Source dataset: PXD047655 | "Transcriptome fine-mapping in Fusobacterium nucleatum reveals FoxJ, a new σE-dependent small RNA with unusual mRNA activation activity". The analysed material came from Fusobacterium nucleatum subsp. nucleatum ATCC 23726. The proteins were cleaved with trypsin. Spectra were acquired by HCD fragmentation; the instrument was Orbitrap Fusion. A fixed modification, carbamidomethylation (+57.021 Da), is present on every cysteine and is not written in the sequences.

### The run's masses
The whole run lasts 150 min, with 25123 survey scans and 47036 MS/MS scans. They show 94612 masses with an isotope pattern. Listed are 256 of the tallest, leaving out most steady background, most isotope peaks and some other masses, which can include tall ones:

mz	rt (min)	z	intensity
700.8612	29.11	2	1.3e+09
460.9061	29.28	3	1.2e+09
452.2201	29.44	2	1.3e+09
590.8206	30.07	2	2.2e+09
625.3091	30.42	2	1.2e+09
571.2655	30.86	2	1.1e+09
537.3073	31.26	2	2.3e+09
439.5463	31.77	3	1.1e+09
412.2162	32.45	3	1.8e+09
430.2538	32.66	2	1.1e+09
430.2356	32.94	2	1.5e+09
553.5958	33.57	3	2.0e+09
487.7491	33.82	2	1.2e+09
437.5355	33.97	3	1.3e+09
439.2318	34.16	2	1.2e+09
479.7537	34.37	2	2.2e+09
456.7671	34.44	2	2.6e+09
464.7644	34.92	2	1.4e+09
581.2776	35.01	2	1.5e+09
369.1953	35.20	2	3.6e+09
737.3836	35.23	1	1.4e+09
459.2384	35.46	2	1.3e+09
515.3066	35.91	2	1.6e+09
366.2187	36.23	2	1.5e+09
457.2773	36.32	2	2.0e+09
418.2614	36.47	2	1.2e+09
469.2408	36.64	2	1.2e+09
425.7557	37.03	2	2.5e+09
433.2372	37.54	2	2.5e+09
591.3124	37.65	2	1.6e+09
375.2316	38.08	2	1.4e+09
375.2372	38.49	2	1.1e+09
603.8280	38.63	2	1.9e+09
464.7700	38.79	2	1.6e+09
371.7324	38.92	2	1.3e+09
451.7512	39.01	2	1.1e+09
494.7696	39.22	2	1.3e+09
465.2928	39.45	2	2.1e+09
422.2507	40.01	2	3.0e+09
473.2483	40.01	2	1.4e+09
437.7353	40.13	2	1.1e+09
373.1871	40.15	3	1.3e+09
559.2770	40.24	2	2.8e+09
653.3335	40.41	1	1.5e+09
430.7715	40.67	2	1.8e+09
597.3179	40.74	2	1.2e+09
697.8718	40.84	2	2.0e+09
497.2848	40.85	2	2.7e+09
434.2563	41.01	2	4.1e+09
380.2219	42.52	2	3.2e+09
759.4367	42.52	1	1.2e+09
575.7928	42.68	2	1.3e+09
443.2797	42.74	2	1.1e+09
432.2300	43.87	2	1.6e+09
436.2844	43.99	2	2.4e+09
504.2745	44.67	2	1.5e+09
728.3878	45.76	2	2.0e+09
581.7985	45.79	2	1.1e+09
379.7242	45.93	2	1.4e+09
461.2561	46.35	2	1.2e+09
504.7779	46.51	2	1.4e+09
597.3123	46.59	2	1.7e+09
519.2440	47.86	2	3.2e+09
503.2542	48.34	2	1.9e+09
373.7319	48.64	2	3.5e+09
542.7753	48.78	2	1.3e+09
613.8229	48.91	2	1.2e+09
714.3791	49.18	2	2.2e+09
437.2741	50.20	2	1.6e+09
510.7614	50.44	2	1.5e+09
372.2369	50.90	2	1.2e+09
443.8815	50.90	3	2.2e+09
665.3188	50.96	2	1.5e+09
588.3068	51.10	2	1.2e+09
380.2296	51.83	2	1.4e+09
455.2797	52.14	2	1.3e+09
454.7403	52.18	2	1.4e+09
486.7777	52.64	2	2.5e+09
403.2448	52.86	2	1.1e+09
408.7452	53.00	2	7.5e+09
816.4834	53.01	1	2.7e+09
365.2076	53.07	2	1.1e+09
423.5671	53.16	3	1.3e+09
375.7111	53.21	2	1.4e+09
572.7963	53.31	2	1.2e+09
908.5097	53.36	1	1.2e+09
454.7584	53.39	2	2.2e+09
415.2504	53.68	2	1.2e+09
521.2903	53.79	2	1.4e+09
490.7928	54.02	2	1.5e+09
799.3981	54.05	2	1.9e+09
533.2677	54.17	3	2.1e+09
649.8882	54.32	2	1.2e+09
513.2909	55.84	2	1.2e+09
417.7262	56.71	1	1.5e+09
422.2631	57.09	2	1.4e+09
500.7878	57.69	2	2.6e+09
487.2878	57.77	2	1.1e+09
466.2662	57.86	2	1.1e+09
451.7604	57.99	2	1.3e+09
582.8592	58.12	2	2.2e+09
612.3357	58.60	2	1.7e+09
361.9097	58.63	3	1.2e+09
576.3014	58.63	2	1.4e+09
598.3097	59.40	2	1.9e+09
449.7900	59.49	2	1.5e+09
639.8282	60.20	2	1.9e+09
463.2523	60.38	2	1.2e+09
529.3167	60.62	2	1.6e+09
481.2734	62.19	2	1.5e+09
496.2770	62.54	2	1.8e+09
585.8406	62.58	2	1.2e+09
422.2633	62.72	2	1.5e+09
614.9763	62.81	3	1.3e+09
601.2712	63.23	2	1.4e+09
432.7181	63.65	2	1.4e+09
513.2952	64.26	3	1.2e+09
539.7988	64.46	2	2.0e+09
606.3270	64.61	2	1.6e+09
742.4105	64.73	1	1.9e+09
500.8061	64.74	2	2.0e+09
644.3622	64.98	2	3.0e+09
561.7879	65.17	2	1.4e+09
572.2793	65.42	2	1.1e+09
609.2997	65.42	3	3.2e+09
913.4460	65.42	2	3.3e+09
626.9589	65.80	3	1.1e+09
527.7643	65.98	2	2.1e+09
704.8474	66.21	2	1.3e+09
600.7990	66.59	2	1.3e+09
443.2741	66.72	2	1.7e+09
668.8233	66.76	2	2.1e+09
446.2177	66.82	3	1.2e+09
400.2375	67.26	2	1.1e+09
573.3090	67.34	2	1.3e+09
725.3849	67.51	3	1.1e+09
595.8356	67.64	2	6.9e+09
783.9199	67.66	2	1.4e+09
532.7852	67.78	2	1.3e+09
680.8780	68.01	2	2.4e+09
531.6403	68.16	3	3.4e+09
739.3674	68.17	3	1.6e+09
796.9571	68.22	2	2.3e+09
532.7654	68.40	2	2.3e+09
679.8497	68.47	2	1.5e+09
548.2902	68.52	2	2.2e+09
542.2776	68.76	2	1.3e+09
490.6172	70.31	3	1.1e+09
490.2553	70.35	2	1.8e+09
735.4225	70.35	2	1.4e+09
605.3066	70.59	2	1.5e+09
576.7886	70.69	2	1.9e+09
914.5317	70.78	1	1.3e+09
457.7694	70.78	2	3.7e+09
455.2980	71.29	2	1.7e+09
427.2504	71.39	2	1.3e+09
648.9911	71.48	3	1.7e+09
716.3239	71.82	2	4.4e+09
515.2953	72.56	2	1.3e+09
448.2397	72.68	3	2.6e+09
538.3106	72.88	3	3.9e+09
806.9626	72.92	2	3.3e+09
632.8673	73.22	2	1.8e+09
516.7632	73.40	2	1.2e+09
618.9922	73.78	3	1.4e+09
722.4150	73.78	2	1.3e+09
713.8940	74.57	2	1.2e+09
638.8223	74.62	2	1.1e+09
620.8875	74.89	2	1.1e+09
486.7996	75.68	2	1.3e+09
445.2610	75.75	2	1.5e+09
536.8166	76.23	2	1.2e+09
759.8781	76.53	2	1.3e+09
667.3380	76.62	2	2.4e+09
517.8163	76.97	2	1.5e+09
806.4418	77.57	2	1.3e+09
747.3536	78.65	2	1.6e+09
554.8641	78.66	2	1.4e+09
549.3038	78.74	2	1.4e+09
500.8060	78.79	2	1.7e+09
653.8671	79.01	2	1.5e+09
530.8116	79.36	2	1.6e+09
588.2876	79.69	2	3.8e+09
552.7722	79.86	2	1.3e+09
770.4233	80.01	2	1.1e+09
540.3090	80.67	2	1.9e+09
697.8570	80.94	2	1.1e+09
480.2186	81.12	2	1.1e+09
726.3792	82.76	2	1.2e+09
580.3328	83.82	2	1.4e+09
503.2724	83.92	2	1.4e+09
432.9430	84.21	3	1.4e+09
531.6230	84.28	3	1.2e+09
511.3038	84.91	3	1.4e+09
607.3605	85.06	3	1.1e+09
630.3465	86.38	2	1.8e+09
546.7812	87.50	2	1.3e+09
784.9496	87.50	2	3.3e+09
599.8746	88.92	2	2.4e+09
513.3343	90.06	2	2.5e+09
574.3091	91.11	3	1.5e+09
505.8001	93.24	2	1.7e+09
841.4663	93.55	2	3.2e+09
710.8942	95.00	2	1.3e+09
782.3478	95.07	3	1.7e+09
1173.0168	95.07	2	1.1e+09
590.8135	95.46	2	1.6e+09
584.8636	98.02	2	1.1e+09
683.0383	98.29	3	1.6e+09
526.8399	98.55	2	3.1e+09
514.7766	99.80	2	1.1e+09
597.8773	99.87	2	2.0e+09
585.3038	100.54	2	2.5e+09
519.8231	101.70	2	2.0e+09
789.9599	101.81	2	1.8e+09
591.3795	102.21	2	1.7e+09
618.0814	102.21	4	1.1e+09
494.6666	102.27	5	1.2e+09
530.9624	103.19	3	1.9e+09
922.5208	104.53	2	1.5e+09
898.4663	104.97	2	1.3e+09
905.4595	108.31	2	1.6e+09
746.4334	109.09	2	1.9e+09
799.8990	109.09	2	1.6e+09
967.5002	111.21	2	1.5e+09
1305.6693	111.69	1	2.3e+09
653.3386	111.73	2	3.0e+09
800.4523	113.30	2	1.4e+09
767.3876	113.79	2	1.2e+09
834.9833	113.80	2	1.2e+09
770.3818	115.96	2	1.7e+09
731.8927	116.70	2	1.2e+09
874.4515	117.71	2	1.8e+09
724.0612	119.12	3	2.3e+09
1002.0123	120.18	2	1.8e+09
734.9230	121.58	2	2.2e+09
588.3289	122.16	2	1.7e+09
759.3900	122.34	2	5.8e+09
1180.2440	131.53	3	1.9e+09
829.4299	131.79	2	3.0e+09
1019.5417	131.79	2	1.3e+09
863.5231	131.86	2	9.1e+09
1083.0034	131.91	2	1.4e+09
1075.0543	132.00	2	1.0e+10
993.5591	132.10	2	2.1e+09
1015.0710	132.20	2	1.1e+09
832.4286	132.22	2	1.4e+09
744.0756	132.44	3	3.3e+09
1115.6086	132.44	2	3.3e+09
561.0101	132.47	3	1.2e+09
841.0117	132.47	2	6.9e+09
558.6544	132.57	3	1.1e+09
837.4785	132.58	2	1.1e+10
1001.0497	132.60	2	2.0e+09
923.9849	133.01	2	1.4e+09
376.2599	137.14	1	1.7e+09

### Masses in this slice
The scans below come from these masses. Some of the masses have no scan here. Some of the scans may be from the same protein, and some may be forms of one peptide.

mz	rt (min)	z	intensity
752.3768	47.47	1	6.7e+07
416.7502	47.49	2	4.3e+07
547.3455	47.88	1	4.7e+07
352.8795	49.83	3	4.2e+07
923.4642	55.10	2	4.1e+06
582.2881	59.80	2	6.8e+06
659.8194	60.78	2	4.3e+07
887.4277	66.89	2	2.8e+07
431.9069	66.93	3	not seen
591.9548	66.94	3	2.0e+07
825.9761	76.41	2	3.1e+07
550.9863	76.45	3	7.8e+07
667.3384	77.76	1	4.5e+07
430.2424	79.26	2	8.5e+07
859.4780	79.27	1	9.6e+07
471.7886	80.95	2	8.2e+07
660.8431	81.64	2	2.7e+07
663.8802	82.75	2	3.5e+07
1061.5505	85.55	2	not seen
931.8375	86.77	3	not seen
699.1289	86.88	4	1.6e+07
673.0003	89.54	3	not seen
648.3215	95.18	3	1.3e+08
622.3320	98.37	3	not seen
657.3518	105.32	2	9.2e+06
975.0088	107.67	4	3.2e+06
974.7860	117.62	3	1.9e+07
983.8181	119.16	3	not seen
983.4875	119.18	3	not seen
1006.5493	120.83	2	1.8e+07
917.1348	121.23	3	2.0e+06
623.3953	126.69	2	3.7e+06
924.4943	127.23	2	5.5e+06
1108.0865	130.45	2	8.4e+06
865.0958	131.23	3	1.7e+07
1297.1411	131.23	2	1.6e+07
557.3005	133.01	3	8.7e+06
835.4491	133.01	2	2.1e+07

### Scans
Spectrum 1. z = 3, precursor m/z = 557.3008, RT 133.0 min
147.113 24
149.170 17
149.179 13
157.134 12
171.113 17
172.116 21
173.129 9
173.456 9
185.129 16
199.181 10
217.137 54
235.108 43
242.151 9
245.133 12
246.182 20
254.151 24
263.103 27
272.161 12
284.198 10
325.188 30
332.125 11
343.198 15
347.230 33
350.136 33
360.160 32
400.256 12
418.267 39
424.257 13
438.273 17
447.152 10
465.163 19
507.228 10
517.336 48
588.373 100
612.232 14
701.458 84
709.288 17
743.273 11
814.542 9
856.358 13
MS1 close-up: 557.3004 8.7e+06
Fragment matches: y(6) 588.373; y(7) 701.458; a(2) 217.137; y(5) 517.336; int. FS 235.108; y(4) 418.267; int. DFS 350.136; y(3) 347.230; b(3) 360.160; int. DF 263.103; int. VAT-H2O 254.151; y(1) 147.113; y(2) 246.182; int. DFSD 465.163; int. AV 171.113; b(6) 709.288; int. IA 185.129; int. AVAT 343.198; b(7) 856.358; b(2) 245.133; int. VAT 272.161; int. IA-CO 157.134; y(4)-H2O 400.256; int. DFS-H2O 332.125; int. IAV 284.198; b(4) 507.228; int. AVA 242.151; y(8) 814.542
Possible sequences:
#1 MIDFSDFIIAVATVK (99%)
Source protein: CBS domain protein (HMPREF0397_1783, D5REZ8)

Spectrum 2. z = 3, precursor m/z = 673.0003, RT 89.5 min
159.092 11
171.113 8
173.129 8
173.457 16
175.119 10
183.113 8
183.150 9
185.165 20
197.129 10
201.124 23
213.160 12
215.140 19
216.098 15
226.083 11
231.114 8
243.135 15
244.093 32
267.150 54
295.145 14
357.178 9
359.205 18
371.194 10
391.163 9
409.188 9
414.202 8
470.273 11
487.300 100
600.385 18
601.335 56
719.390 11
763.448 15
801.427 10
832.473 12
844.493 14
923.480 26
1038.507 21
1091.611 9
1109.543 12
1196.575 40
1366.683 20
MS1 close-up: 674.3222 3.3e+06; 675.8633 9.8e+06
Fragment matches: y(4) 487.300; a(2) 267.150; y(10) 1196.575; int. NE 244.093; y(7) 923.480; int. IS 201.124; y(8) 1038.507; y(12) 1366.683; int. EI-CO 215.140; y(5) 600.385; y(6) 763.448; int. EI 243.135; int. NE-CO 216.098; b(2) 295.145; y(9) 1109.543; y(4)-NH3 470.273; int. NE-H2O 226.083; int. NEI 357.178; int. FNE 391.163; b(3) 409.188; int. IG 171.113; int. IS-H2O 183.113; int. NEIG 414.202; int. IS-CO 173.129
Possible sequences:
#1 FFNEIGISADCYIPSRK (99%)
Source protein: Single-stranded-DNA-specific exonuclease RecJ (recJ, D5RDI9)

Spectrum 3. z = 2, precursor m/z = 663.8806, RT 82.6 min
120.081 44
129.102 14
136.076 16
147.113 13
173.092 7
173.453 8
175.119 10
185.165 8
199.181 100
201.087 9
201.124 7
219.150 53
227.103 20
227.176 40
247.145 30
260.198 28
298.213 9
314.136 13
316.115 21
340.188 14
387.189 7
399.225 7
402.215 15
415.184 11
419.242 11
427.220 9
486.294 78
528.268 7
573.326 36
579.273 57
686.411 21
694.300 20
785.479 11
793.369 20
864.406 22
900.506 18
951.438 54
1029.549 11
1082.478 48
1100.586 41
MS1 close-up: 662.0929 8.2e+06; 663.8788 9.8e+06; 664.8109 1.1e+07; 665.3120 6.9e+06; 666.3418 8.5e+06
Fragment matches: a(2) 199.181; y(4) 486.294; y(10) 1100.586; b(2) 227.176; y(5) 573.326; y(2) 260.198; y(6) 686.411; int. AED 316.115; int. PE 227.103; y(8) 900.506; int. PEI 340.188; y(1)-H2O 129.102; int. SPE 314.136; y(1) 147.113; int. AEDV 415.184; y(7) 785.479; y(9) 1029.549; int. LSPE 427.220; int. AE 201.087; b(3) 298.213; int. LS 201.124; int. AE-CO 173.092
Possible sequences:
#1 IIAEDVLSPEIK (99%)
Source protein: CBS domain protein (HMPREF0397_1783, D5REZ8)
Further peaks fit a co-eluting peptide: VFMSAVDCPFR (2+, m/z 664.81): y(1) 175.119; b(2) 247.145; y(3) 419.242; y(4) 579.273; y(5) 694.300; y(6) 793.369; y(7) 864.406; y(8) 951.438; y(9) 1082.478

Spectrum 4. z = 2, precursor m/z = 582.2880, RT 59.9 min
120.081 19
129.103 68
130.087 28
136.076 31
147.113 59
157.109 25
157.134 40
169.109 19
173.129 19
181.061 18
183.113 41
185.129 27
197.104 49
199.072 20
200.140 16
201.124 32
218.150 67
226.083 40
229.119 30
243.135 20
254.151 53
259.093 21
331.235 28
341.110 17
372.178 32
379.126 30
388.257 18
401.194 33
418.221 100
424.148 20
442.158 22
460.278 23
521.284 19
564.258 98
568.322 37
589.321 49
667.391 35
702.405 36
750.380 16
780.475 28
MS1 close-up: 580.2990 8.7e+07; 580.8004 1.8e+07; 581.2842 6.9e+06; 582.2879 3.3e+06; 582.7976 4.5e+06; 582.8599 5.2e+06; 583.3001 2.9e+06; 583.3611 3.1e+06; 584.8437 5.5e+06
Fragment matches: y(1)-H2O 129.103; y(2) 218.150; y(1) 147.113; y(5) 589.321; b(2)-H2O 226.083; y(6) 702.405; int. LEE 372.178; y(2)-NH3 201.124; y(1)-NH3 130.087; y(3) 331.235; y(4) 460.278; b(4)-H2O 442.158; b(3)-H2O 341.110; y(2)-H2O 200.140
Possible sequences:
#1 ENDTLEEIAK selected as M+2 (99%)
Source protein: CBS domain protein (HMPREF0397_1783, D5REZ8)

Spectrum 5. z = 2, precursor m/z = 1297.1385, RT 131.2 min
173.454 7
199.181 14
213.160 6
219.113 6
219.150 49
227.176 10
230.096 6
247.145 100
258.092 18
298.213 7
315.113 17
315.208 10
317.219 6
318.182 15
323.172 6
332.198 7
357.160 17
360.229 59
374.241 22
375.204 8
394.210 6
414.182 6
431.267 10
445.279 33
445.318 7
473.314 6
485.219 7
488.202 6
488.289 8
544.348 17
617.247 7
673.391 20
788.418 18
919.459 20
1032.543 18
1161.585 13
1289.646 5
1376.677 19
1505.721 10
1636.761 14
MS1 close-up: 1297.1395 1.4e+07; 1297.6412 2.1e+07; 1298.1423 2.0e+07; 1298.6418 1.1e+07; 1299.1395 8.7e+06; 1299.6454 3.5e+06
Fragment matches: b(2) 247.145; b(3) 360.229; a(2) 219.150; y(5) 445.279; y(4) 374.241; y(9) 919.459; y(7) 673.391; y(13) 1376.677; y(8) 788.418; int. PC 258.092; y(10) 1032.543; int. GPC 315.113; b(5) 544.348; int. PCV 357.160; int. LI-CO 199.181; y(15) 1636.761; y(11) 1161.585; y(14) 1505.721; int. LI 227.176; int. PCVME 617.247; int. LIA 298.213; a(4) 445.318; int. VL 213.160; y(3) 317.219; int. PCVM 488.202; int. PC-CO 230.096; int. GPCV 414.182; b(4) 473.314; y(12) 1289.646
Possible sequences:
#1 FVLIAGPCVMESQELMDEVAGGIK (99%)
Source protein: 2-dehydro-3-deoxyphosphooctonate aldolase (kdsA, Q8RE91)

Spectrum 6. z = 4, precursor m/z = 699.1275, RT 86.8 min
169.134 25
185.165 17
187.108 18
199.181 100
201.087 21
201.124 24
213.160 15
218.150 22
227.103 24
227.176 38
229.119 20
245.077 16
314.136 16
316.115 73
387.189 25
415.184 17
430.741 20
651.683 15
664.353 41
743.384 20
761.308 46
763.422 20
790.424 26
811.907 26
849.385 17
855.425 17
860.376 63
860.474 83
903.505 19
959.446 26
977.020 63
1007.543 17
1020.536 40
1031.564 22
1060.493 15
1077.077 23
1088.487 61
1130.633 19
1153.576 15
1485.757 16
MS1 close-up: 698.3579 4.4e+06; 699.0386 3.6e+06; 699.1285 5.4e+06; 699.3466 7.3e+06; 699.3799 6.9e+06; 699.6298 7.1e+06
Fragment matches: a(2) 199.181; int. AED 316.115; y(17)^2 977.020; b(18)^3 664.353; y(18)^2 1020.536; b(2) 227.176; y(2)-NH3 201.124; y(19)^2 1077.077; y(2) 218.150; y(13)^2 743.384; int. AEDV 415.184; y(13) 1485.757; int. SPE 314.136; y(17)^3 651.683
Possible sequences:
#1 IIAEDVLSPEIKPARENDTLEEIAK (90%)
Source protein: CBS domain protein (HMPREF0397_1783, D5REZ8)
Further peaks fit a co-eluting peptide: SDDRTGEVVEFPVTLDTSK (3+, m/z 699.01): b(7) 761.308; y(7) 763.422; b(8) 860.376; y(8) 860.474; b(9) 959.446; y(9) 1007.543; b(10) 1088.487

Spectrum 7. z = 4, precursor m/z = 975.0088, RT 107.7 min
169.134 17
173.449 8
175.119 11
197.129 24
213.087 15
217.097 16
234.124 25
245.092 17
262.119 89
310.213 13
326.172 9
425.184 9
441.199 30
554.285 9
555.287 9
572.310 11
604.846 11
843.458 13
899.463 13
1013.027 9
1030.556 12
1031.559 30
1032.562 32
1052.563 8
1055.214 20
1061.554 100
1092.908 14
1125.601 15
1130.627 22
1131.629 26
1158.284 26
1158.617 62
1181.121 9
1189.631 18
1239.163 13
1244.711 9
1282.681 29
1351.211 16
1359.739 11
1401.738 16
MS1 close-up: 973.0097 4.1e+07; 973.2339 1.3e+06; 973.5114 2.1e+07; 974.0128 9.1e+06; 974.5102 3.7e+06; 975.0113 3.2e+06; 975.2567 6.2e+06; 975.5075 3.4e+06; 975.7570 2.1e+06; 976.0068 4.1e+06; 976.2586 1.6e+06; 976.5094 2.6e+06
Fragment matches: y(20)^2 1061.554; b(2) 262.119; y(32)^3 M+1 1158.617; y(24)^2 1282.681; y(32)^3 1158.284; a(2) 234.124; int. PV 197.129; y(29)^3 1055.214; y(22)^2 1189.631; int. PV-CO 169.134; b(2)-NH3 245.092; y(26)^2 1401.738; y(25)^2 1351.211; y(21)^2 1125.601; y(30)^3 1092.908; y(23)^2 1239.163; int. PVI 310.213; y(16)^2 899.463; y(9)^2 604.846; int. PVIFD 572.310; y(1) 175.119; b(3) 425.184; y(19)^2 1013.027; y(22)-NH3^2 1181.121
Possible sequences:
#1 FNYPVIFDVTHSVQKPGGLGTATSGDREYVYPLLR (90%)
Source protein: 2-dehydro-3-deoxyphosphooctonate aldolase (kdsA, Q8RE91)

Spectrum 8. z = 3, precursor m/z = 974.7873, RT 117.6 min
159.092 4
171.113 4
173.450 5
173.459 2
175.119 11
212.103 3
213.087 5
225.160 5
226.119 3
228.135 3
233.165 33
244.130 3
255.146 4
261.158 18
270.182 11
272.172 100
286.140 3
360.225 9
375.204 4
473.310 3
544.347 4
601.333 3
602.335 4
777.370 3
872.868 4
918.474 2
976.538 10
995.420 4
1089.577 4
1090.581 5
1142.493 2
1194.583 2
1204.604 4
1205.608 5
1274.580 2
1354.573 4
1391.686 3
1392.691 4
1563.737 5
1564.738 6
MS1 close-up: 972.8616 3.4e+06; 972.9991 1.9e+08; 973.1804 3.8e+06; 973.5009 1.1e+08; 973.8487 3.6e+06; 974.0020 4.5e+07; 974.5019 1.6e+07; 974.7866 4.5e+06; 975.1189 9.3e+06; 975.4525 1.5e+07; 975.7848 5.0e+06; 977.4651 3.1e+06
Fragment matches: a(2) 233.165; b(2) 261.158; y(3) 360.225; b(3) 375.204; y(5) 544.347; y(2)-NH3 244.130; y(4) 473.310; y(13)^2 777.370; y(21)^2 1274.580; y(8) 918.474; y(10) 1194.583
Possible sequences:
#1 FINPDYSDFRNPFDFENMEAIVNK (90%)
Source protein: Single-stranded-DNA-specific exonuclease RecJ (recJ, D5RDI9)

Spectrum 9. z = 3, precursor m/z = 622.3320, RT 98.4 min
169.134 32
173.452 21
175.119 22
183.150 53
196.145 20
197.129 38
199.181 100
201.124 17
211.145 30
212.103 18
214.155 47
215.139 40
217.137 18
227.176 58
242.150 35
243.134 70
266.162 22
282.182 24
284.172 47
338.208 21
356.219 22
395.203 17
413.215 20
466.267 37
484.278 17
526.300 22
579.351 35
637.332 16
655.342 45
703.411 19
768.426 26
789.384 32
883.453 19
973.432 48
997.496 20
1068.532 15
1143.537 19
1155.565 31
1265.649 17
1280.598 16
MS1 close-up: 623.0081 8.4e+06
Fragment matches: y(2) 284.172; a(2) 214.155; y(5) 655.342; b(4)-H2O 466.267; b(5)-H2O 579.351; b(2) 242.150; y(10) 1155.565; y(6) 768.426; int. ILE 356.219; y(2)-H2O 266.162; y(4) 526.300; b(3)-NH3 338.208; y(3) 413.215; y(8) 997.496; y(7) 883.453; y(3)-H2O 395.203; b(4) 484.278; y(5)-H2O 637.332; y(9) 1068.532
Possible sequences:
#1 QILELLSANDIEIEHK (90%)
Source protein: CBS domain protein (HMPREF0397_1783, D5REZ8)

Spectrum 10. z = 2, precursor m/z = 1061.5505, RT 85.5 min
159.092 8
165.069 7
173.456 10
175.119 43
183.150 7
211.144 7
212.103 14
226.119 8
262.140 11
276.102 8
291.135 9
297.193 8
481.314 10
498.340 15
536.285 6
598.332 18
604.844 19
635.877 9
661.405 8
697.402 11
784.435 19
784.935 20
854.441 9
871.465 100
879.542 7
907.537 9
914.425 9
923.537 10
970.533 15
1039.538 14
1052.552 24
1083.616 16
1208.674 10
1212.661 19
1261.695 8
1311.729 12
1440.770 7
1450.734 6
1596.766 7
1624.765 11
Fragment matches: y(1) 175.119; parent-H2O^2 1052.552; y(4) 498.340; b(3) 212.103; b(16) 1624.765; y(9) 1208.674; y(7) 923.537; y(4)-NH3 481.314; b(11) 914.425; y(5) 661.405; a(16) 1596.766; y(12)-NH3 1450.734; b(7)-H2O 536.285
Possible sequences:
#1 PGGLGTATSGDREYVYPLLR (90%)
Source protein: 2-dehydro-3-deoxyphosphooctonate aldolase (kdsA, Q8RE91)

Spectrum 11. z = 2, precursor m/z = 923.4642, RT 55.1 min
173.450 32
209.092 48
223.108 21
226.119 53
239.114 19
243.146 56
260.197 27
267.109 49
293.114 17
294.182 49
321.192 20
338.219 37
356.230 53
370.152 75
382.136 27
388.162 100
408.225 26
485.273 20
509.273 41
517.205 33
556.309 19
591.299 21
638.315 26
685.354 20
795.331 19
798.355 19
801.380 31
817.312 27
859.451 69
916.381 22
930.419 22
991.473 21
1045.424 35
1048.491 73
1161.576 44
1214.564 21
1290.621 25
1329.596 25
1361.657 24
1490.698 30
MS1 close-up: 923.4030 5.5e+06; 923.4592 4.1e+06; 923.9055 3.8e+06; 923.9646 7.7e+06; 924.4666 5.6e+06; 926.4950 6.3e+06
Fragment matches: y(10) 1048.491; b(2) 243.146; b(3) 356.230; b(2)-NH3 226.119; y(11) 1161.576; b(3)-H2O 338.219; y(14) 1490.698; y(2) 260.197; y(12) 1290.621; y(13) 1361.657; y(9) 991.473; y(5) 591.299; b(6) 685.354; b(4) 485.273; b(5) 556.309
Possible sequences:
#1 NKLEAEIGGTNQTDDIK (99%)
Source protein: CBS domain protein (HMPREF0397_1783, D5REZ8)

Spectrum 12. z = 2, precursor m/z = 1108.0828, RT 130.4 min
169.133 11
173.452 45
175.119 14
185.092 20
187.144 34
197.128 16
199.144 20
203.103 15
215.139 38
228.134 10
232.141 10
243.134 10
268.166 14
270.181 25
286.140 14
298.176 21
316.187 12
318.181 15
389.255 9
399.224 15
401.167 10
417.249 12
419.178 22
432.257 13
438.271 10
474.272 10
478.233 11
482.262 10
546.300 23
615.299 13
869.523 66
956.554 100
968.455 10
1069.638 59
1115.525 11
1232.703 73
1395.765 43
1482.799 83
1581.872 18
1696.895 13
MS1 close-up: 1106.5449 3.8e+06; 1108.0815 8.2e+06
Fragment matches: y(9) 956.554; y(13) 1482.799; y(11) 1232.703; y(8) 869.523; y(10) 1069.638; y(12) 1395.765; b(2) 215.139; a(2) 187.144; y(5) 546.300; int. TTTD 419.178; b(3)-H2O 298.176; int. SP 185.092; y(14) 1581.872; b(2)-H2O 197.128; b(4)-H2O 399.224; int. TT 203.103; y(1) 175.119; y(15) 1696.895; b(6)-H2O 615.299; y(4) 432.257; b(3) 316.187; y(2) 232.141; int. PLIN 438.271; int. IN 228.134
Possible sequences:
#1 TLTTTDVSYYISPLINSLGR selected as M+1 (99%)
Source protein: Single-stranded-DNA-specific exonuclease RecJ (recJ, D5RDI9)

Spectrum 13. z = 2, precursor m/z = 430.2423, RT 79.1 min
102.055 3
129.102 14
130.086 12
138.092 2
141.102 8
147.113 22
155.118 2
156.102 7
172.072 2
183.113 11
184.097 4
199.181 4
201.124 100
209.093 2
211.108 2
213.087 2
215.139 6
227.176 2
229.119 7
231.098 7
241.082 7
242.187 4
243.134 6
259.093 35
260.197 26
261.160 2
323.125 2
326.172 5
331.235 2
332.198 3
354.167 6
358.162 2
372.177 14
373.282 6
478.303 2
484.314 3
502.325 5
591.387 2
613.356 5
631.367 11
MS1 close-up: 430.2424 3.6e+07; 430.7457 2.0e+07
Fragment matches: a(2) 201.124; int. EE 259.093; y(2) 260.197; y(1) 147.113; y(1)-H2O 129.102; int. LEE 372.177; y(1)-NH3 130.086; y(5) 631.367; b(2) 229.119; int. EE-H2O 241.082; int. EE-CO 231.098; int. LE 243.134; int. LE-CO 215.139; int. LEE-H2O 354.167; y(3) 373.282; y(4) 502.325; y(5)-H2O 613.356; y(2)-H2O 242.187; int. IL-CO 199.181; y(4)-H2O 484.314; imm E 102.055; int. IL 227.176; b(2)-H2O 211.108; b(3) 358.162
Possible sequences:
#1 DLEEILK (95%)
Source protein: 2-dehydro-3-deoxyphosphooctonate aldolase (kdsA, Q8RE91)

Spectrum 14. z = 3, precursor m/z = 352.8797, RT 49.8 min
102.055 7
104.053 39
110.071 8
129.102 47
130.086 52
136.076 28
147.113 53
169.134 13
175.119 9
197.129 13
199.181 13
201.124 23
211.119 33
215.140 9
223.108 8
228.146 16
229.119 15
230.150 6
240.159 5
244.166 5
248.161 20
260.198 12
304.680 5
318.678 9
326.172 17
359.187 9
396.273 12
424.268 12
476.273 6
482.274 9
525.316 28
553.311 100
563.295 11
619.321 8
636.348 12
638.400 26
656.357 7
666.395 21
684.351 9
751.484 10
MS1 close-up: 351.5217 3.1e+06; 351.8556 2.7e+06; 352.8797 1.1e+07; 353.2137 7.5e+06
Fragment matches: y(1) 147.113; y(1)-NH3 130.086; y(1)-H2O 129.102; imm M 104.053; int. PVE 326.172; y(2) 260.198; int. ARPV 424.268; b(3) 359.187; int. RPVE 482.274; b(6) 684.351; imm E 102.055; a(6) 656.357
Possible sequences:
#1 MARPVEIIK (50%)
#2 MARPVEILK (50%)
The sequence fits with Ile and with Leu.
Source protein: TRAP transporter, DctM subunit (HMPREF0397_0436, D5RB51)

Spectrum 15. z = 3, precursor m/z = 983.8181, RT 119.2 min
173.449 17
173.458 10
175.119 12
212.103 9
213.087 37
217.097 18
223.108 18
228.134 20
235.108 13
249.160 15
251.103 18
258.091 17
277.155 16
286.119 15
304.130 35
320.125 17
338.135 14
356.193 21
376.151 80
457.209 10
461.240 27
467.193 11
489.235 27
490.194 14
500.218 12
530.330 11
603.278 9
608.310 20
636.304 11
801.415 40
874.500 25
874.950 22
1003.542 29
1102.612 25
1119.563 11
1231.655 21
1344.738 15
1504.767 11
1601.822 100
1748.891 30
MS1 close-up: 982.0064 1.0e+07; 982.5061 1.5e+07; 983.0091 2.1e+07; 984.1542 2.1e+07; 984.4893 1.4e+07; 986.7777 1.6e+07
Fragment matches: y(13) 1601.822; int. PDY 376.151; y(13)^2 801.415; int. PD 213.087; b(3)-H2O 304.130; y(14) 1748.891; y(8) 1003.542; int. PDYI 489.235; y(9) 1102.612; y(7) 874.500; y(14)^2 874.950; y(10) 1231.655; int. LN 228.134; int. SY 251.103; int. SY-CO 223.108; b(2)-H2O 217.097; int. PC 258.091; int. SSY-H2O 320.125; int. YL 277.155; y(11) 1344.738; int. YL-CO 249.160; int. SSY 338.135; int. NPDY 490.194; b(2) 235.108; y(1) 175.119; int. PCLE 500.218; b(4)-H2O 467.193; y(12) 1504.767; int. PDYIF 636.304; y(4) 530.330; int. NP 212.103
Possible sequences:
#1 FSSYLNPDYIFPCLEVESKEEIIR selected as M+1 (85%)
#2 FSSYLN(+0.98)PDYIFPCLEVESKEEIIR (5%)
Deamidation and a 13C precursor both add about 1 Da.
Source protein: CBS domain protein (HMPREF0397_1783, D5REZ8)

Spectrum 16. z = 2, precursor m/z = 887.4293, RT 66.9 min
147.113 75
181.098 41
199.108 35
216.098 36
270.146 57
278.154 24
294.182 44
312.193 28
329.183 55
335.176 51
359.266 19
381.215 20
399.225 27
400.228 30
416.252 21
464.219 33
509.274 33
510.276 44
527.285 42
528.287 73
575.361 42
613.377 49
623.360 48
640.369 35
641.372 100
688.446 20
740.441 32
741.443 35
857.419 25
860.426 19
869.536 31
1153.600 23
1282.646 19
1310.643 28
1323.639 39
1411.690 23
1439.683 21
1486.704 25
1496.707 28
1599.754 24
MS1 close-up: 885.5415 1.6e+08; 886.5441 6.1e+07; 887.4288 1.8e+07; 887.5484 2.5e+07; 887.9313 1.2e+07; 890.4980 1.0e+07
Fragment matches: y(1) 147.113; b(3)-H2O 270.146; y(3) 335.176; y(12) 1323.639; y(4) 464.219; b(12) 1310.643; b(14) 1496.707; y(13) 1486.704; b(7) 857.419; y(2) 278.154; a(13) 1411.690; b(13) 1439.683; y(8) 860.426; a(12) 1282.646
Possible sequences:
#1 SSIYSYRGPGLEEGMK (99%)
Source protein: 2-dehydro-3-deoxyphosphooctonate aldolase (kdsA, Q8RE91)

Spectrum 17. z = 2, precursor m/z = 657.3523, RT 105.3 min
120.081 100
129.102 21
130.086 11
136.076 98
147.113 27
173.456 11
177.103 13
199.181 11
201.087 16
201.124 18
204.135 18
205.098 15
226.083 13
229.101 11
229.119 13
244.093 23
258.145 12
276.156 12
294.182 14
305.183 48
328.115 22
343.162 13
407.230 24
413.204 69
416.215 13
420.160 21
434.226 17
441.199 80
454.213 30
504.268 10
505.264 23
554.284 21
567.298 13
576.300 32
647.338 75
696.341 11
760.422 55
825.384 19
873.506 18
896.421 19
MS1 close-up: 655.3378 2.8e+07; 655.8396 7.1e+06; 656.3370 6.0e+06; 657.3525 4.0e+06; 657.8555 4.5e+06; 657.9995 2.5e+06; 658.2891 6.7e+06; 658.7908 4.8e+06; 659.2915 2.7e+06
Fragment matches: b(4) 441.199; y(7) 647.338; a(4) 413.204; y(8) 760.422; y(3) 305.183; y(6) 576.300; y(1) 147.113; y(5) 505.264; b(3) 328.115; b(5) 554.284; y(1)-H2O 129.102; y(2) 204.135; y(9) 873.506; int. DL-CO 201.124; y(4) 434.226; int. AE 201.087; y(4)-H2O 416.215; int. AAAE 343.162; int. DL 229.119; y(1)-NH3 130.086
Possible sequences:
#1 (-17.03)-QTDLLIAAAETGK (99%)
Source protein: 2-dehydro-3-deoxyphosphooctonate aldolase (kdsA, Q8RE91)

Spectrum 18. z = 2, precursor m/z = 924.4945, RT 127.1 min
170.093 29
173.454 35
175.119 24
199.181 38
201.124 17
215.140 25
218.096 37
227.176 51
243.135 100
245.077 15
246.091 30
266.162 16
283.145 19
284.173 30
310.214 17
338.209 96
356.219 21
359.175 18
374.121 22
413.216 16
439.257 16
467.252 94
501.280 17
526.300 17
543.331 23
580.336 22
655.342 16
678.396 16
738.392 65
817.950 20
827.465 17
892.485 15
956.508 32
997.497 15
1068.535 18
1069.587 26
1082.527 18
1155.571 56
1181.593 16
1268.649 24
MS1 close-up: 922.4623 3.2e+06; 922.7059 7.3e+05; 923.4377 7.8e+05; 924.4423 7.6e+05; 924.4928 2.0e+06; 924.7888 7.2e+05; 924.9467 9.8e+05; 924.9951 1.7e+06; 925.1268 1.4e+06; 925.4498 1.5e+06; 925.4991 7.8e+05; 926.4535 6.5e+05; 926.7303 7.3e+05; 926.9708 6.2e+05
Against scan 9, this peptide measures about 17.00 Da lighter. Shared peaks include scan 9's y(2), y(3), y(4), y(5), y(8), y(9) and y(10).
Fragment matches: b(3) 338.209; b(4) 467.252; y(10) 1155.571; y(2) 284.173; y(11) 1268.649; b(5) 580.336; int. ILE 356.219; y(9) 1068.535; a(3) 310.214; y(4) 526.300; y(3) 413.216; y(2)-H2O 266.162; a(4) 439.257; y(5) 655.342; y(8) 997.497
Possible sequences:
#1 (-17.03)-QILELLSANDIEIEHK (99%)
Source protein: CBS domain protein (HMPREF0397_1783, D5REZ8)

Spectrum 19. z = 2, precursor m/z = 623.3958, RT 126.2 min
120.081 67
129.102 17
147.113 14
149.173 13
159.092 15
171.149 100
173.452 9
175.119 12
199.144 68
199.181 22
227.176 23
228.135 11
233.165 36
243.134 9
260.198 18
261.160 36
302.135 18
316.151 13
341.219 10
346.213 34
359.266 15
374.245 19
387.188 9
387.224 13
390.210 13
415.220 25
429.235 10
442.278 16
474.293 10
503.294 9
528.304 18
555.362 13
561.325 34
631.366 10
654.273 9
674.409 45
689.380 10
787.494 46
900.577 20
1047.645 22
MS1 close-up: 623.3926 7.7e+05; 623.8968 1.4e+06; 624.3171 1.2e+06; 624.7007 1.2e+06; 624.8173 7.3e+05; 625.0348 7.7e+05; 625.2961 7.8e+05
Fragment matches: a(2) 171.149; b(2) 199.144; imm F 120.081; y(7) 787.494; y(6) 674.409; int. FL-CO 233.165; int. FL 261.160; b(3) 346.213; y(5) 561.325; int. ISDV 415.220; int. LI 227.176; y(9) 1047.645; int. LI-CO 199.181; y(8) 900.577; int. FLI 374.245; int. SDV 302.135; y(2) 260.198; y(1)-H2O 129.102; y(8)-NH3^2 442.278; y(3) 359.266; y(1) 147.113; int. ISD 316.151; y(4) 474.293; int. IISD 429.235
Possible sequences:
#1 VVFLIISDVLK (99%)
Source protein: CBS domain protein (HMPREF0397_1783, D5REZ8)

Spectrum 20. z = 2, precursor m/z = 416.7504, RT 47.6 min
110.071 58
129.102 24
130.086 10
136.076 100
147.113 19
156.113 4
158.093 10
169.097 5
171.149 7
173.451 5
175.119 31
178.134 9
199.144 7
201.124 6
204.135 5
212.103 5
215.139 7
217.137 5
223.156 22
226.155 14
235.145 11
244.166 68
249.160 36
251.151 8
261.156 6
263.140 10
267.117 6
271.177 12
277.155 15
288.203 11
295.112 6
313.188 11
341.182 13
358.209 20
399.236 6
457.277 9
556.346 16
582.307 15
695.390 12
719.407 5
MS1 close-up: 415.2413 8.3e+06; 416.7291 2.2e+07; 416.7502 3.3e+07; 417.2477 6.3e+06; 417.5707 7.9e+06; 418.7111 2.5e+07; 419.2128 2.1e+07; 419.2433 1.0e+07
Fragment matches: imm Y 136.076; y(2) 244.166; a(2) 249.160; y(1)-H2O 129.102; y(3) 358.209; y(1) 147.113; y(5) 556.346; b(2) 277.155; y(2)-H2O 226.155; y(3)-NH3 341.182; int. VVN 313.188; int. YV-CO 235.145; int. YV 263.140; y(1)-NH3 130.086; y(4) 457.277; int. VV 199.144; int. VV-CO 171.149; int. NP 212.103; y(6) 719.407
Possible sequences:
#1 LYVVNPK (99%)
Source protein: CBS domain protein (HMPREF0397_1783, D5REZ8)

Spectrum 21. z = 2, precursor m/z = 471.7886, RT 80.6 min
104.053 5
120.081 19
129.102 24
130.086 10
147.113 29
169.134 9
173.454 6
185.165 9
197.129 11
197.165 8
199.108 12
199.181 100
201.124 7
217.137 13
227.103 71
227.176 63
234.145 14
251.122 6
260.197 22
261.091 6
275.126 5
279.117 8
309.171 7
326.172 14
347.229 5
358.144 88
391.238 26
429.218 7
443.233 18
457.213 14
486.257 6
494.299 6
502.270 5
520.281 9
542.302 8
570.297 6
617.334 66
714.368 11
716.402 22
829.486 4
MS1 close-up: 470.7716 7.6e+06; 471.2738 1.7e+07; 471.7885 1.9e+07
Fragment matches: a(2) 199.181; int. PEM 358.144; int. PE 227.103; y(5) 617.334; b(2) 227.176; y(1) 147.113; y(3) 391.238; y(1)-H2O 129.102; y(6) 716.402; y(2) 260.197; int. VPE 326.172; int. VPEM 457.213; int. PE-CO 199.108; int. VP 197.129; y(1)-NH3 130.086; int. VP-CO 169.134; y(4) 520.281; y(5)^2 309.171; int. EM 261.091; imm M 104.053; y(4)-H2O 502.270; y(7) 829.486
Possible sequences:
#1 ILVPEMIK (99%)
Source protein: TRAP transporter, DctM subunit (HMPREF0397_0436, D5RB51)

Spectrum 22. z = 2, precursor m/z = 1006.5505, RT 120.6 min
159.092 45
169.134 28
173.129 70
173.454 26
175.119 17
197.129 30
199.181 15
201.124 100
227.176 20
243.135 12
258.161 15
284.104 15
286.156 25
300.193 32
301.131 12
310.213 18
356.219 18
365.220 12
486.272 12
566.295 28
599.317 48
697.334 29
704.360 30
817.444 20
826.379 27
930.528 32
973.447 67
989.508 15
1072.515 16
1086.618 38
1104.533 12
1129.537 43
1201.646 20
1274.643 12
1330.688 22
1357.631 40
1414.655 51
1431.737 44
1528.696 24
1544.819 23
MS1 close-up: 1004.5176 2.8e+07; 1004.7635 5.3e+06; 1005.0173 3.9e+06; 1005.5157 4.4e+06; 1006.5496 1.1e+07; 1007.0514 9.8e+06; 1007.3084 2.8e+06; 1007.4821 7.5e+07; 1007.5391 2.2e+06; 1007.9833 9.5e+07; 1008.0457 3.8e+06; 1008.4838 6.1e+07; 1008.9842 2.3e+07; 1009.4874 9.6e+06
Fragment matches: y(13) 1431.737; y(10) 1086.618; y(8) 930.528; y(6) 704.360; y(14) 1544.819; y(12) 1330.688; y(11) 1201.646; y(7) 817.444; int. LPV 310.213; y(1) 175.119
Possible sequences:
#1 SALPVLTEDGVLLGEITER (98%)
Source protein: CBS domain protein (HMPREF0397_1783, D5REZ8)
Further peaks fit a co-eluting peptide: TVVWNGPMGVFEMSNFAK (2+, m/z 1007.48): b(2) 201.124; b(3) 300.193; y(3) 365.220; b(4) 486.272; y(5) 566.295; y(6) 697.334; y(7) 826.379; y(8) 973.447; y(9) 1072.515; y(10) 1129.537; y(12) 1357.631; y(13) 1414.655; y(14) 1528.696

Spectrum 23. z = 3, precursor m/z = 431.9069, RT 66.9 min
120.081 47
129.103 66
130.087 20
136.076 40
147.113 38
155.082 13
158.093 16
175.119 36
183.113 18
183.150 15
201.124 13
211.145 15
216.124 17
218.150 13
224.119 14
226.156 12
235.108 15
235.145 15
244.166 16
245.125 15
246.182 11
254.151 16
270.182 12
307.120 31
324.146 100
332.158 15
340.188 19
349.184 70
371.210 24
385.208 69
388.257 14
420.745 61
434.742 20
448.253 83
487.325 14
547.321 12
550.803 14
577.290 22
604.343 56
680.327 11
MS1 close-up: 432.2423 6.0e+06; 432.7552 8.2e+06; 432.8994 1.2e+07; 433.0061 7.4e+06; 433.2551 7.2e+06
Fragment matches: b(2) 324.146; y(4) 448.253; y(3) 349.184; y(6) 604.343; y(1) 175.119; b(5) 577.290; int. PGV 254.151; y(1)-NH3 158.093; y(3)-NH3 332.158; y(2)-NH3 245.125; int. GVI 270.182; y(5) 547.321
Possible sequences:
#1 WHPGVIGVVSSR (99%)
Source protein: Single-stranded-DNA-specific exonuclease RecJ (recJ, D5RDI9)

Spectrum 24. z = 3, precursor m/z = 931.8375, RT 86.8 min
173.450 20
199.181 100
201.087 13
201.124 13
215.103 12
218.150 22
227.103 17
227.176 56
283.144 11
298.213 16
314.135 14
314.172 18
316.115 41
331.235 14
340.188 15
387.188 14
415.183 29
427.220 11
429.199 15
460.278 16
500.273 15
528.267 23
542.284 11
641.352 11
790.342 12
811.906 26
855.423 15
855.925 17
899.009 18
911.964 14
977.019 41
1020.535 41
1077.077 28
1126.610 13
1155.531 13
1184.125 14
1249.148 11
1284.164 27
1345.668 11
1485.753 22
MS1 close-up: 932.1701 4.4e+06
Same neutral mass as scan 6, at another charge and at about the same time. Recurring here: that scan's b(2), y(2), y(13), y(17)^2, y(18)^2 and y(19)^2.
Fragment matches: a(2) 199.181; b(2) 227.176; y(18)^2 1020.535; int. AED 316.115; y(17)^2 977.019; int. AEDV 415.183; y(19)^2 1077.077; y(23)^2 1284.164; y(2) 218.150; y(13) 1485.753; int. IAE 314.172; int. PE 227.103; b(3) 298.213; y(4) 460.278; int. IAED 429.199; int. PEI 340.188; y(21)^2 1184.125; int. SPE 314.135; y(3) 331.235; int. AE 201.087; y(20)^2 1126.610; y(2)-NH3 201.124; int. DV 215.103; b(5) 542.284; int. LSPE 427.220; b(6) 641.352
Possible sequences:
#1 IIAEDVLSPEIKPARENDTLEEIAK (90%)
Source protein: CBS domain protein (HMPREF0397_1783, D5REZ8)

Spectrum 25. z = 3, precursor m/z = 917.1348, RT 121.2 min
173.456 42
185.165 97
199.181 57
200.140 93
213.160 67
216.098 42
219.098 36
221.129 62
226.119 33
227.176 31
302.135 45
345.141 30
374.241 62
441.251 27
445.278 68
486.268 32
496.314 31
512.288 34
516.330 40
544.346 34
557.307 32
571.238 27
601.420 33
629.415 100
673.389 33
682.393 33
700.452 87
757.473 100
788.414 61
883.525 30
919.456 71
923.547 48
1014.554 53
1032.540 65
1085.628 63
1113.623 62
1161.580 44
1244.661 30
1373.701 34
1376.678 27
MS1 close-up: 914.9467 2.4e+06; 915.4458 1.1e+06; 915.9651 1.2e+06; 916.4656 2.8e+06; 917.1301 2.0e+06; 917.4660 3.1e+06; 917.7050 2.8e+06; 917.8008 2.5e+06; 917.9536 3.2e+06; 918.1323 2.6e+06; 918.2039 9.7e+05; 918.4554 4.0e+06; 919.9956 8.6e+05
Against scan 5, the neutral mass is about 156.12 Da heavier. The peaks in common include that scan's y(4), y(5), y(7), y(8), y(9), y(10), y(11) and y(13). Moved by the same mass: scan 5's b(5) to 700.452 (b(6) here).
Fragment matches: b(7) 757.473; b(5) 629.415; int. VL-CO 185.165; b(6) 700.452; y(9) 919.456; y(5) 445.278; int. VL 213.160; y(10) 1032.540; a(10) 1085.628; y(4) 374.241; b(10) 1113.623; y(8) 788.414; int. LI-CO 199.181; b(9) 1014.554; y(11) 1161.580; int. SQ 216.098; b(4) 516.330; b(12) 1373.701; y(6) 544.346; y(7) 673.389; int. AGP 226.119; a(5) 601.420; int. LI 227.176; int. ESQ 345.141; b(11) 1244.661; y(13) 1376.678
Possible sequences:
#1 RFVLIAGPCVMESQELMDEVAGGIK (90%)
Source protein: 2-dehydro-3-deoxyphosphooctonate aldolase (kdsA, Q8RE91)

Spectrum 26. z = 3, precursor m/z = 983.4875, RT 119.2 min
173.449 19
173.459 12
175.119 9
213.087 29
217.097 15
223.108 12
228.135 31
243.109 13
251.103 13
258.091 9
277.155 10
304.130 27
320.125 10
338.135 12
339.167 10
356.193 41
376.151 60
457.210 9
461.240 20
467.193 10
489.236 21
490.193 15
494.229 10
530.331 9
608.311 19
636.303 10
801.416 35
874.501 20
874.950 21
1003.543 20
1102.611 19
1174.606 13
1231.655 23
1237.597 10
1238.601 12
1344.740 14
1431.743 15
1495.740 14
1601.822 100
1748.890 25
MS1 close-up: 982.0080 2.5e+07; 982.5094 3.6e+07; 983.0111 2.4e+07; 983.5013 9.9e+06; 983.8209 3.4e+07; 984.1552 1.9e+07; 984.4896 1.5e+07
Fragment matches: y(13) 1601.822; int. PDY 376.151; y(13)^2 801.416; int. LN 228.135; int. PD 213.087; b(3)-H2O 304.130; y(14) 1748.890; y(10) 1231.655; int. PDYI 489.236; y(14)^2 874.950; y(7) 874.501; y(8) 1003.543; y(9) 1102.611; b(2)-H2O 217.097; int. NPDY 490.193; y(11) 1344.740; int. SY 251.103; int. SSY 338.135; int. SY-CO 223.108; int. YL 277.155; b(4)-H2O 467.193; int. PDYIF 636.303; int. SSY-H2O 320.125; y(1) 175.119; y(4) 530.331; int. PC 258.091
Possible sequences:
#1 FSSYLNPDYIFPCLEVESKEEIIR (90%)
Source protein: CBS domain protein (HMPREF0397_1783, D5REZ8)

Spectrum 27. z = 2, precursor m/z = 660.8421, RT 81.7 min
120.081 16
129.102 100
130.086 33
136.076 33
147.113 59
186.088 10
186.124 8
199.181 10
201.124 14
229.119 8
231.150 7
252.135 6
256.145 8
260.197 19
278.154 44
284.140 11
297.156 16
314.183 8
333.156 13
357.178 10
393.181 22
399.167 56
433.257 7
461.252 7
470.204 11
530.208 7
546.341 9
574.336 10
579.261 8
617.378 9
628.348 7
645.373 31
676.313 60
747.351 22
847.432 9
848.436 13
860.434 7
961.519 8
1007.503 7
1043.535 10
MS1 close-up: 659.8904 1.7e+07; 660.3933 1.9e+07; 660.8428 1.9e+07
Fragment matches: y(1)-H2O 129.102; y(5) 676.313; y(1) 147.113; int. PWD 399.167; y(2) 278.154; y(1)-NH3 130.086; b(6) 645.373; y(3) 393.181; y(6) 747.351; imm F 120.081; b(3)-NH3 297.156; int. GQF 333.156; int. APWD 470.204; int. PW 284.140; int. GQ 186.088; b(9) 1043.535; b(5) 574.336; a(5) 546.341; a(6) 617.378; y(4) 579.261; int. PW-CO 256.145; b(3) 314.183; b(2) 186.124; y(7) 860.434; int. PWDM 530.208; b(4) 461.252; a(4) 433.257; b(6)-NH3 628.348; y(8) 1007.503
Possible sequences:
#1 KGQFLAPWDMK (99%)
Source protein: 2-dehydro-3-deoxyphosphooctonate aldolase (kdsA, Q8RE91)

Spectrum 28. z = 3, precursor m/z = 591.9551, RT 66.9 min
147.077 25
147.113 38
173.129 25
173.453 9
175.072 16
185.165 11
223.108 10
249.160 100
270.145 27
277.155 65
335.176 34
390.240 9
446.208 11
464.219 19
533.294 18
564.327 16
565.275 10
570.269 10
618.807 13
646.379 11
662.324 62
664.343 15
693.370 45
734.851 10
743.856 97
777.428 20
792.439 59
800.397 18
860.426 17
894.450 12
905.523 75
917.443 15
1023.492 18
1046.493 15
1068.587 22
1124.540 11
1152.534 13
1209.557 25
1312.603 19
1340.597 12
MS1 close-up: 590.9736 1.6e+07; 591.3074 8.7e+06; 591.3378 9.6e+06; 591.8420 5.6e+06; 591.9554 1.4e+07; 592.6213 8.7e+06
The same neutral mass as scan 16, in a different charge state and at about the same time. Recurring here: scan 16's y(1), y(3), y(4) and y(8).
Fragment matches: y(13)^2 743.856; y(12)^2 662.324; y(1) 147.113; y(3) 335.176; b(3)-H2O 270.145; a(2) 147.077; y(4) 464.219; y(14)^2 800.397; y(8) 860.426; b(2) 175.072; y(9) 917.443; y(11)^2 618.807; y(4)-H2O 446.208; y(13)-H2O^2 734.851; int. YSYR 570.269
Possible sequences:
#1 SSIYSYRGPGLEEGMK (99%)
Source protein: 2-dehydro-3-deoxyphosphooctonate aldolase (kdsA, Q8RE91)
Further peaks fit a co-eluting peptide: IYLVENFRK (2+, m/z 591.34): b(2) 277.155; b(3) 390.240; y(4) 564.327; y(5) 693.370; y(6) 792.439; y(7) 905.523; y(8) 1068.587

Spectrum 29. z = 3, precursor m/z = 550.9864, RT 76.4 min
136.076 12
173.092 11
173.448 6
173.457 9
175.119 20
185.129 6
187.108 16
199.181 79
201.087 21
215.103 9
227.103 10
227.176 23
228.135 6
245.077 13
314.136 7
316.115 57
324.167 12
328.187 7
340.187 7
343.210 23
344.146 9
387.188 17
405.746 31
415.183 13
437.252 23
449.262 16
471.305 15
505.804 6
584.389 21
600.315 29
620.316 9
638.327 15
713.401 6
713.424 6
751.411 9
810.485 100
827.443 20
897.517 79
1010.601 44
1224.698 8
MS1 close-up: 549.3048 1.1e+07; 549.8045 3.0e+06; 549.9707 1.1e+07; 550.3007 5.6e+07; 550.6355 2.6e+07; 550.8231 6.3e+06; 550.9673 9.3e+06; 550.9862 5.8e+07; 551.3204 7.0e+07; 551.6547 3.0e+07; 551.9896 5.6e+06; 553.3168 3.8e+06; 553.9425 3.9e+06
Compared with scan 3, the neutral mass is about 324.19 Da heavier. The peaks in common include scan 3's b(2). Moved by the same mass: that scan's y(1) to 471.305 (y(4) here), y(2) to 584.389 (y(5) here), y(4) to 810.485 (y(7) here), y(5) to 897.517 (y(8) here), y(6) to 1010.601 (y(9) here).
Fragment matches: y(7) 810.485; y(8) 897.517; a(2) 199.181; int. AED 316.115; y(9) 1010.601; y(7)^2 405.746; b(2) 227.176; y(3) 343.210; y(5) 584.389; int. AE 201.087; y(1) 175.119; y(8)^2 449.262; y(4) 471.305; int. AEDV 415.183; int. ED 245.077; int. AE-CO 173.092; int. PE 227.103; int. DV 215.103; int. EDV 344.146; y(11) 1224.698; int. DVL 328.187; int. PEI 340.187; int. SPE 314.136; y(9)^2 505.804; int. IA 185.129
Possible sequences:
#1 IIAEDVLSPEIKPAR (99%)
Source protein: CBS domain protein (HMPREF0397_1783, D5REZ8)
Further peaks fit a co-eluting peptide: VSHISNIANIYYVR (3+, m/z 550.30): b(2) 187.108; b(3) 324.167; b(4) 437.252; y(4) 600.315; b(6) 638.327; y(5) 713.401; b(7) 751.411; y(6) 827.443

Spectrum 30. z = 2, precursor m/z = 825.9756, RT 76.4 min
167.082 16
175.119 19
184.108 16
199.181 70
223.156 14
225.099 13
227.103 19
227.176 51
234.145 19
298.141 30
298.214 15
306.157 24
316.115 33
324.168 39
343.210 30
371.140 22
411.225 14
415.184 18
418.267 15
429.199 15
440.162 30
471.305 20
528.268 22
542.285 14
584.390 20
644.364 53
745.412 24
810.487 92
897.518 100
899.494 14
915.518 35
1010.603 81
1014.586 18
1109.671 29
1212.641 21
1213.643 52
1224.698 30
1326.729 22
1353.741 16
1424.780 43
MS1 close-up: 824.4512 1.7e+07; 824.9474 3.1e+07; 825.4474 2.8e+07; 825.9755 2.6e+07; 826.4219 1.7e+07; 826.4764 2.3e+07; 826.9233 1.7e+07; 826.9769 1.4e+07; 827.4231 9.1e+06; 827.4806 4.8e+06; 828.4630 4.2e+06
Same neutral mass as scan 29, in a different charge state and at about the same time. The peaks in common include that scan's y(1), y(3), y(4), y(5), y(7), y(8), y(9) and y(11).
Fragment matches: y(8) 897.518; y(7) 810.487; y(9) 1010.603; a(2) 199.181; b(2) 227.176; y(13) 1424.780; int. AED 316.115; y(11) 1224.698; y(3) 343.210; y(10) 1109.671; y(5) 584.390; y(4) 471.305; y(1) 175.119; int. PE 227.103; int. AEDV 415.184; y(12) 1353.741; b(3) 298.214; int. IAED 429.199; b(5) 542.285
Possible sequences:
#1 IIAEDVLSPEIKPAR (99%)
Source protein: CBS domain protein (HMPREF0397_1783, D5REZ8)
Further peaks fit a co-eluting peptide: QMQSYVGITPEAISK (2+, m/z 826.42): y(2) 234.145; y(4) 418.267; y(6) 644.364; y(7) 745.412; y(9) 915.518; y(10) 1014.586

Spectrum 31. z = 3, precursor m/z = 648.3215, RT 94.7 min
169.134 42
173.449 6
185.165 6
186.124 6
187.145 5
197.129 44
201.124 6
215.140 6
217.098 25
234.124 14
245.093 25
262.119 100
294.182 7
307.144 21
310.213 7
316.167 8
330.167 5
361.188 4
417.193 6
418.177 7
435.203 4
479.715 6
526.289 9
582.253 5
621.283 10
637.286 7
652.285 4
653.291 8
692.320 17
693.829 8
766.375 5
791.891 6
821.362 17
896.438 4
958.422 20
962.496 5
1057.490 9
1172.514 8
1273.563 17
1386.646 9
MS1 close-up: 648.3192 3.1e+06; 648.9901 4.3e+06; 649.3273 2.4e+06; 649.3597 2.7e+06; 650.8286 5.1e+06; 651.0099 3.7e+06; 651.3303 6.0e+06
Fragment matches: b(2) 262.119; int. VP 197.129; int. VP-CO 169.134; b(2)-NH3 245.093; y(2) 307.144; y(7) 958.422; y(10) 1273.563; y(5) 692.320; y(6) 821.362; a(2) 234.124; y(4) 621.283; y(11) 1386.646; int. PVITD 526.289; y(8) 1057.490; y(9) 1172.514; y(11)^2 693.829; int. PVI 310.213; y(10)^2 637.286; y(3)-NH3 418.177; y(13)^2 791.891; int. IT 215.140; y(3)-H2O 417.193; y(7)^2 479.715; int. IT-CO 187.145; int. ITD 330.167; y(3) 435.203; b(3) 361.188
Possible sequences:
#1 FNVPVITDVHEAWQCK (99%)
Source protein: 2-dehydro-3-deoxyphosphooctonate aldolase (kdsA, Q8RE91)

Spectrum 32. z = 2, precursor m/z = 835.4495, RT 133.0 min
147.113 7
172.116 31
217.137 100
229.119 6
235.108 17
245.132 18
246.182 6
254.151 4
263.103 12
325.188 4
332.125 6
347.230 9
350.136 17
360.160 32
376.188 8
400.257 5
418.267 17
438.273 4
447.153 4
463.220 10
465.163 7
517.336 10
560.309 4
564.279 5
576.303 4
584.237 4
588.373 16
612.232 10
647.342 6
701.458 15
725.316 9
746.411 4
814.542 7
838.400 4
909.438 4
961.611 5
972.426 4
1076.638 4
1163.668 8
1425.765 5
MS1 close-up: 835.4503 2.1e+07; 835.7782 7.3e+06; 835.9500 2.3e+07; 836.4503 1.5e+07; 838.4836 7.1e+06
The same neutral mass as scan 1, in a different charge state and at about the same time. The peaks in common include that scan's y(1), y(2), y(3), y(4), y(5), y(6), y(7) and y(8).
Fragment matches: a(2) 217.137; b(3) 360.160; b(2) 245.132; int. FS 235.108; y(4) 418.267; int. DFS 350.136; y(6) 588.373; y(7) 701.458; int. DF 263.103; y(5) 517.336; int. IDFS 463.220; y(3) 347.230; y(11) 1163.668; int. IDF 376.188; y(8) 814.542; int. DFSD 465.163; y(1) 147.113; int. ID 229.119; int. DFS-H2O 332.125; y(2) 246.182; y(13) 1425.765; y(9) 961.611; y(4)-H2O 400.257; y(10) 1076.638
Possible sequences:
#1 MIDFSDFIIAVATVK (99%)
Source protein: CBS domain protein (HMPREF0397_1783, D5REZ8)

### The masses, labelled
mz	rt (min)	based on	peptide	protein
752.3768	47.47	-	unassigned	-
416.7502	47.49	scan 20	LYVVNPK	CBS domain protein (D5REZ8)
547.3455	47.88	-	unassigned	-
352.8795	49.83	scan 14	MARPVEIIK (I or L uncertain)	TRAP transporter, DctM subunit (D5RB51)
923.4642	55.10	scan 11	NKLEAEIGGTNQTDDIK	CBS domain protein (D5REZ8)
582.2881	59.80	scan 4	ENDTLEEIAK selected as M+2	CBS domain protein (D5REZ8)
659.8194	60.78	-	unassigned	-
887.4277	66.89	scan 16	SSIYSYRGPGLEEGMK	kdsA
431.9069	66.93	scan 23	WHPGVIGVVSSR	recJ
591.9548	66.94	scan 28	SSIYSYRGPGLEEGMK	kdsA
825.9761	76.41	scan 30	IIAEDVLSPEIKPAR	CBS domain protein (D5REZ8)
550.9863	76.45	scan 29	IIAEDVLSPEIKPAR	CBS domain protein (D5REZ8)
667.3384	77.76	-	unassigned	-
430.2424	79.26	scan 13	DLEEILK	kdsA
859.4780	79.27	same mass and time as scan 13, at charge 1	DLEEILK	kdsA
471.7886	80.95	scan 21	ILVPEMIK	TRAP transporter, DctM subunit (D5RB51)
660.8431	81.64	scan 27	KGQFLAPWDMK	kdsA
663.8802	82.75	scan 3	IIAEDVLSPEIK	CBS domain protein (D5REZ8)
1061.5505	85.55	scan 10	PGGLGTATSGDREYVYPLLR	kdsA
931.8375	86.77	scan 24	IIAEDVLSPEIKPARENDTLEEIAK	CBS domain protein (D5REZ8)
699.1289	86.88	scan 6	IIAEDVLSPEIKPARENDTLEEIAK	CBS domain protein (D5REZ8)
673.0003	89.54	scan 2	FFNEIGISADCYIPSRK	recJ
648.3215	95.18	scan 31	FNVPVITDVHEAWQCK	kdsA
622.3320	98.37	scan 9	QILELLSANDIEIEHK	CBS domain protein (D5REZ8)
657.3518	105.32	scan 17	(-17.03)-QTDLLIAAAETGK	kdsA
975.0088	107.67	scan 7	FNYPVIFDVTHSVQKPGGLGTATSGDREYVYPLLR	kdsA
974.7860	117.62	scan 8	FINPDYSDFRNPFDFENMEAIVNK	recJ
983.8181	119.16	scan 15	FSSYLNPDYIFPCLEVESKEEIIR selected as M+1	CBS domain protein (D5REZ8)
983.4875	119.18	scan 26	FSSYLNPDYIFPCLEVESKEEIIR	CBS domain protein (D5REZ8)
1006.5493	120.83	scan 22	SALPVLTEDGVLLGEITER	CBS domain protein (D5REZ8)
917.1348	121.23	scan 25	RFVLIAGPCVMESQELMDEVAGGIK	kdsA
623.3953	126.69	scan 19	VVFLIISDVLK	CBS domain protein (D5REZ8)
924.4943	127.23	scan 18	(-17.03)-QILELLSANDIEIEHK	CBS domain protein (D5REZ8)
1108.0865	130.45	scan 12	TLTTTDVSYYISPLINSLGR selected as M+1	recJ
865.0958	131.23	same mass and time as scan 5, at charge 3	FVLIAGPCVMESQELMDEVAGGIK	kdsA
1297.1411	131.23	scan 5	FVLIAGPCVMESQELMDEVAGGIK	kdsA
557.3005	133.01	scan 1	MIDFSDFIIAVATVK	CBS domain protein (D5REZ8)
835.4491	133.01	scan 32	MIDFSDFIIAVATVK	CBS domain protein (D5REZ8)

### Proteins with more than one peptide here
- Scans 1, 3, 4, 6, 9, 11, 15, 18, 19, 20, 22, 24, 26, 29, 30 and 32: 11 peptides of CBS domain protein (HMPREF0397_1783, D5REZ8). These scans cover residues 3-26, 72-114, 147-187, 195-213 and 285-291 of its 311 residues.
- Scans 2, 8, 12 and 23: 4 peptides of Single-stranded-DNA-specific exonuclease RecJ (recJ, D5RDI9). These scans cover residues 29-52, 83-99, 255-274 and 342-353 of its 554 residues.
- Scans 5, 7, 10, 13, 16, 17, 25, 27, 28 and 31: 9 peptides of 2-dehydro-3-deoxyphosphooctonate aldolase (kdsA, Q8RE91). These scans cover residues 21-45, 67-82, 91-106, 124-136, 142-152, 193-227 and 260-266 of its 278 residues.
- Scans 14 and 21: 2 peptides of TRAP transporter, DctM subunit (HMPREF0397_0436, D5RB51). These scans cover residues 122-129 and 206-214 of its 428 residues.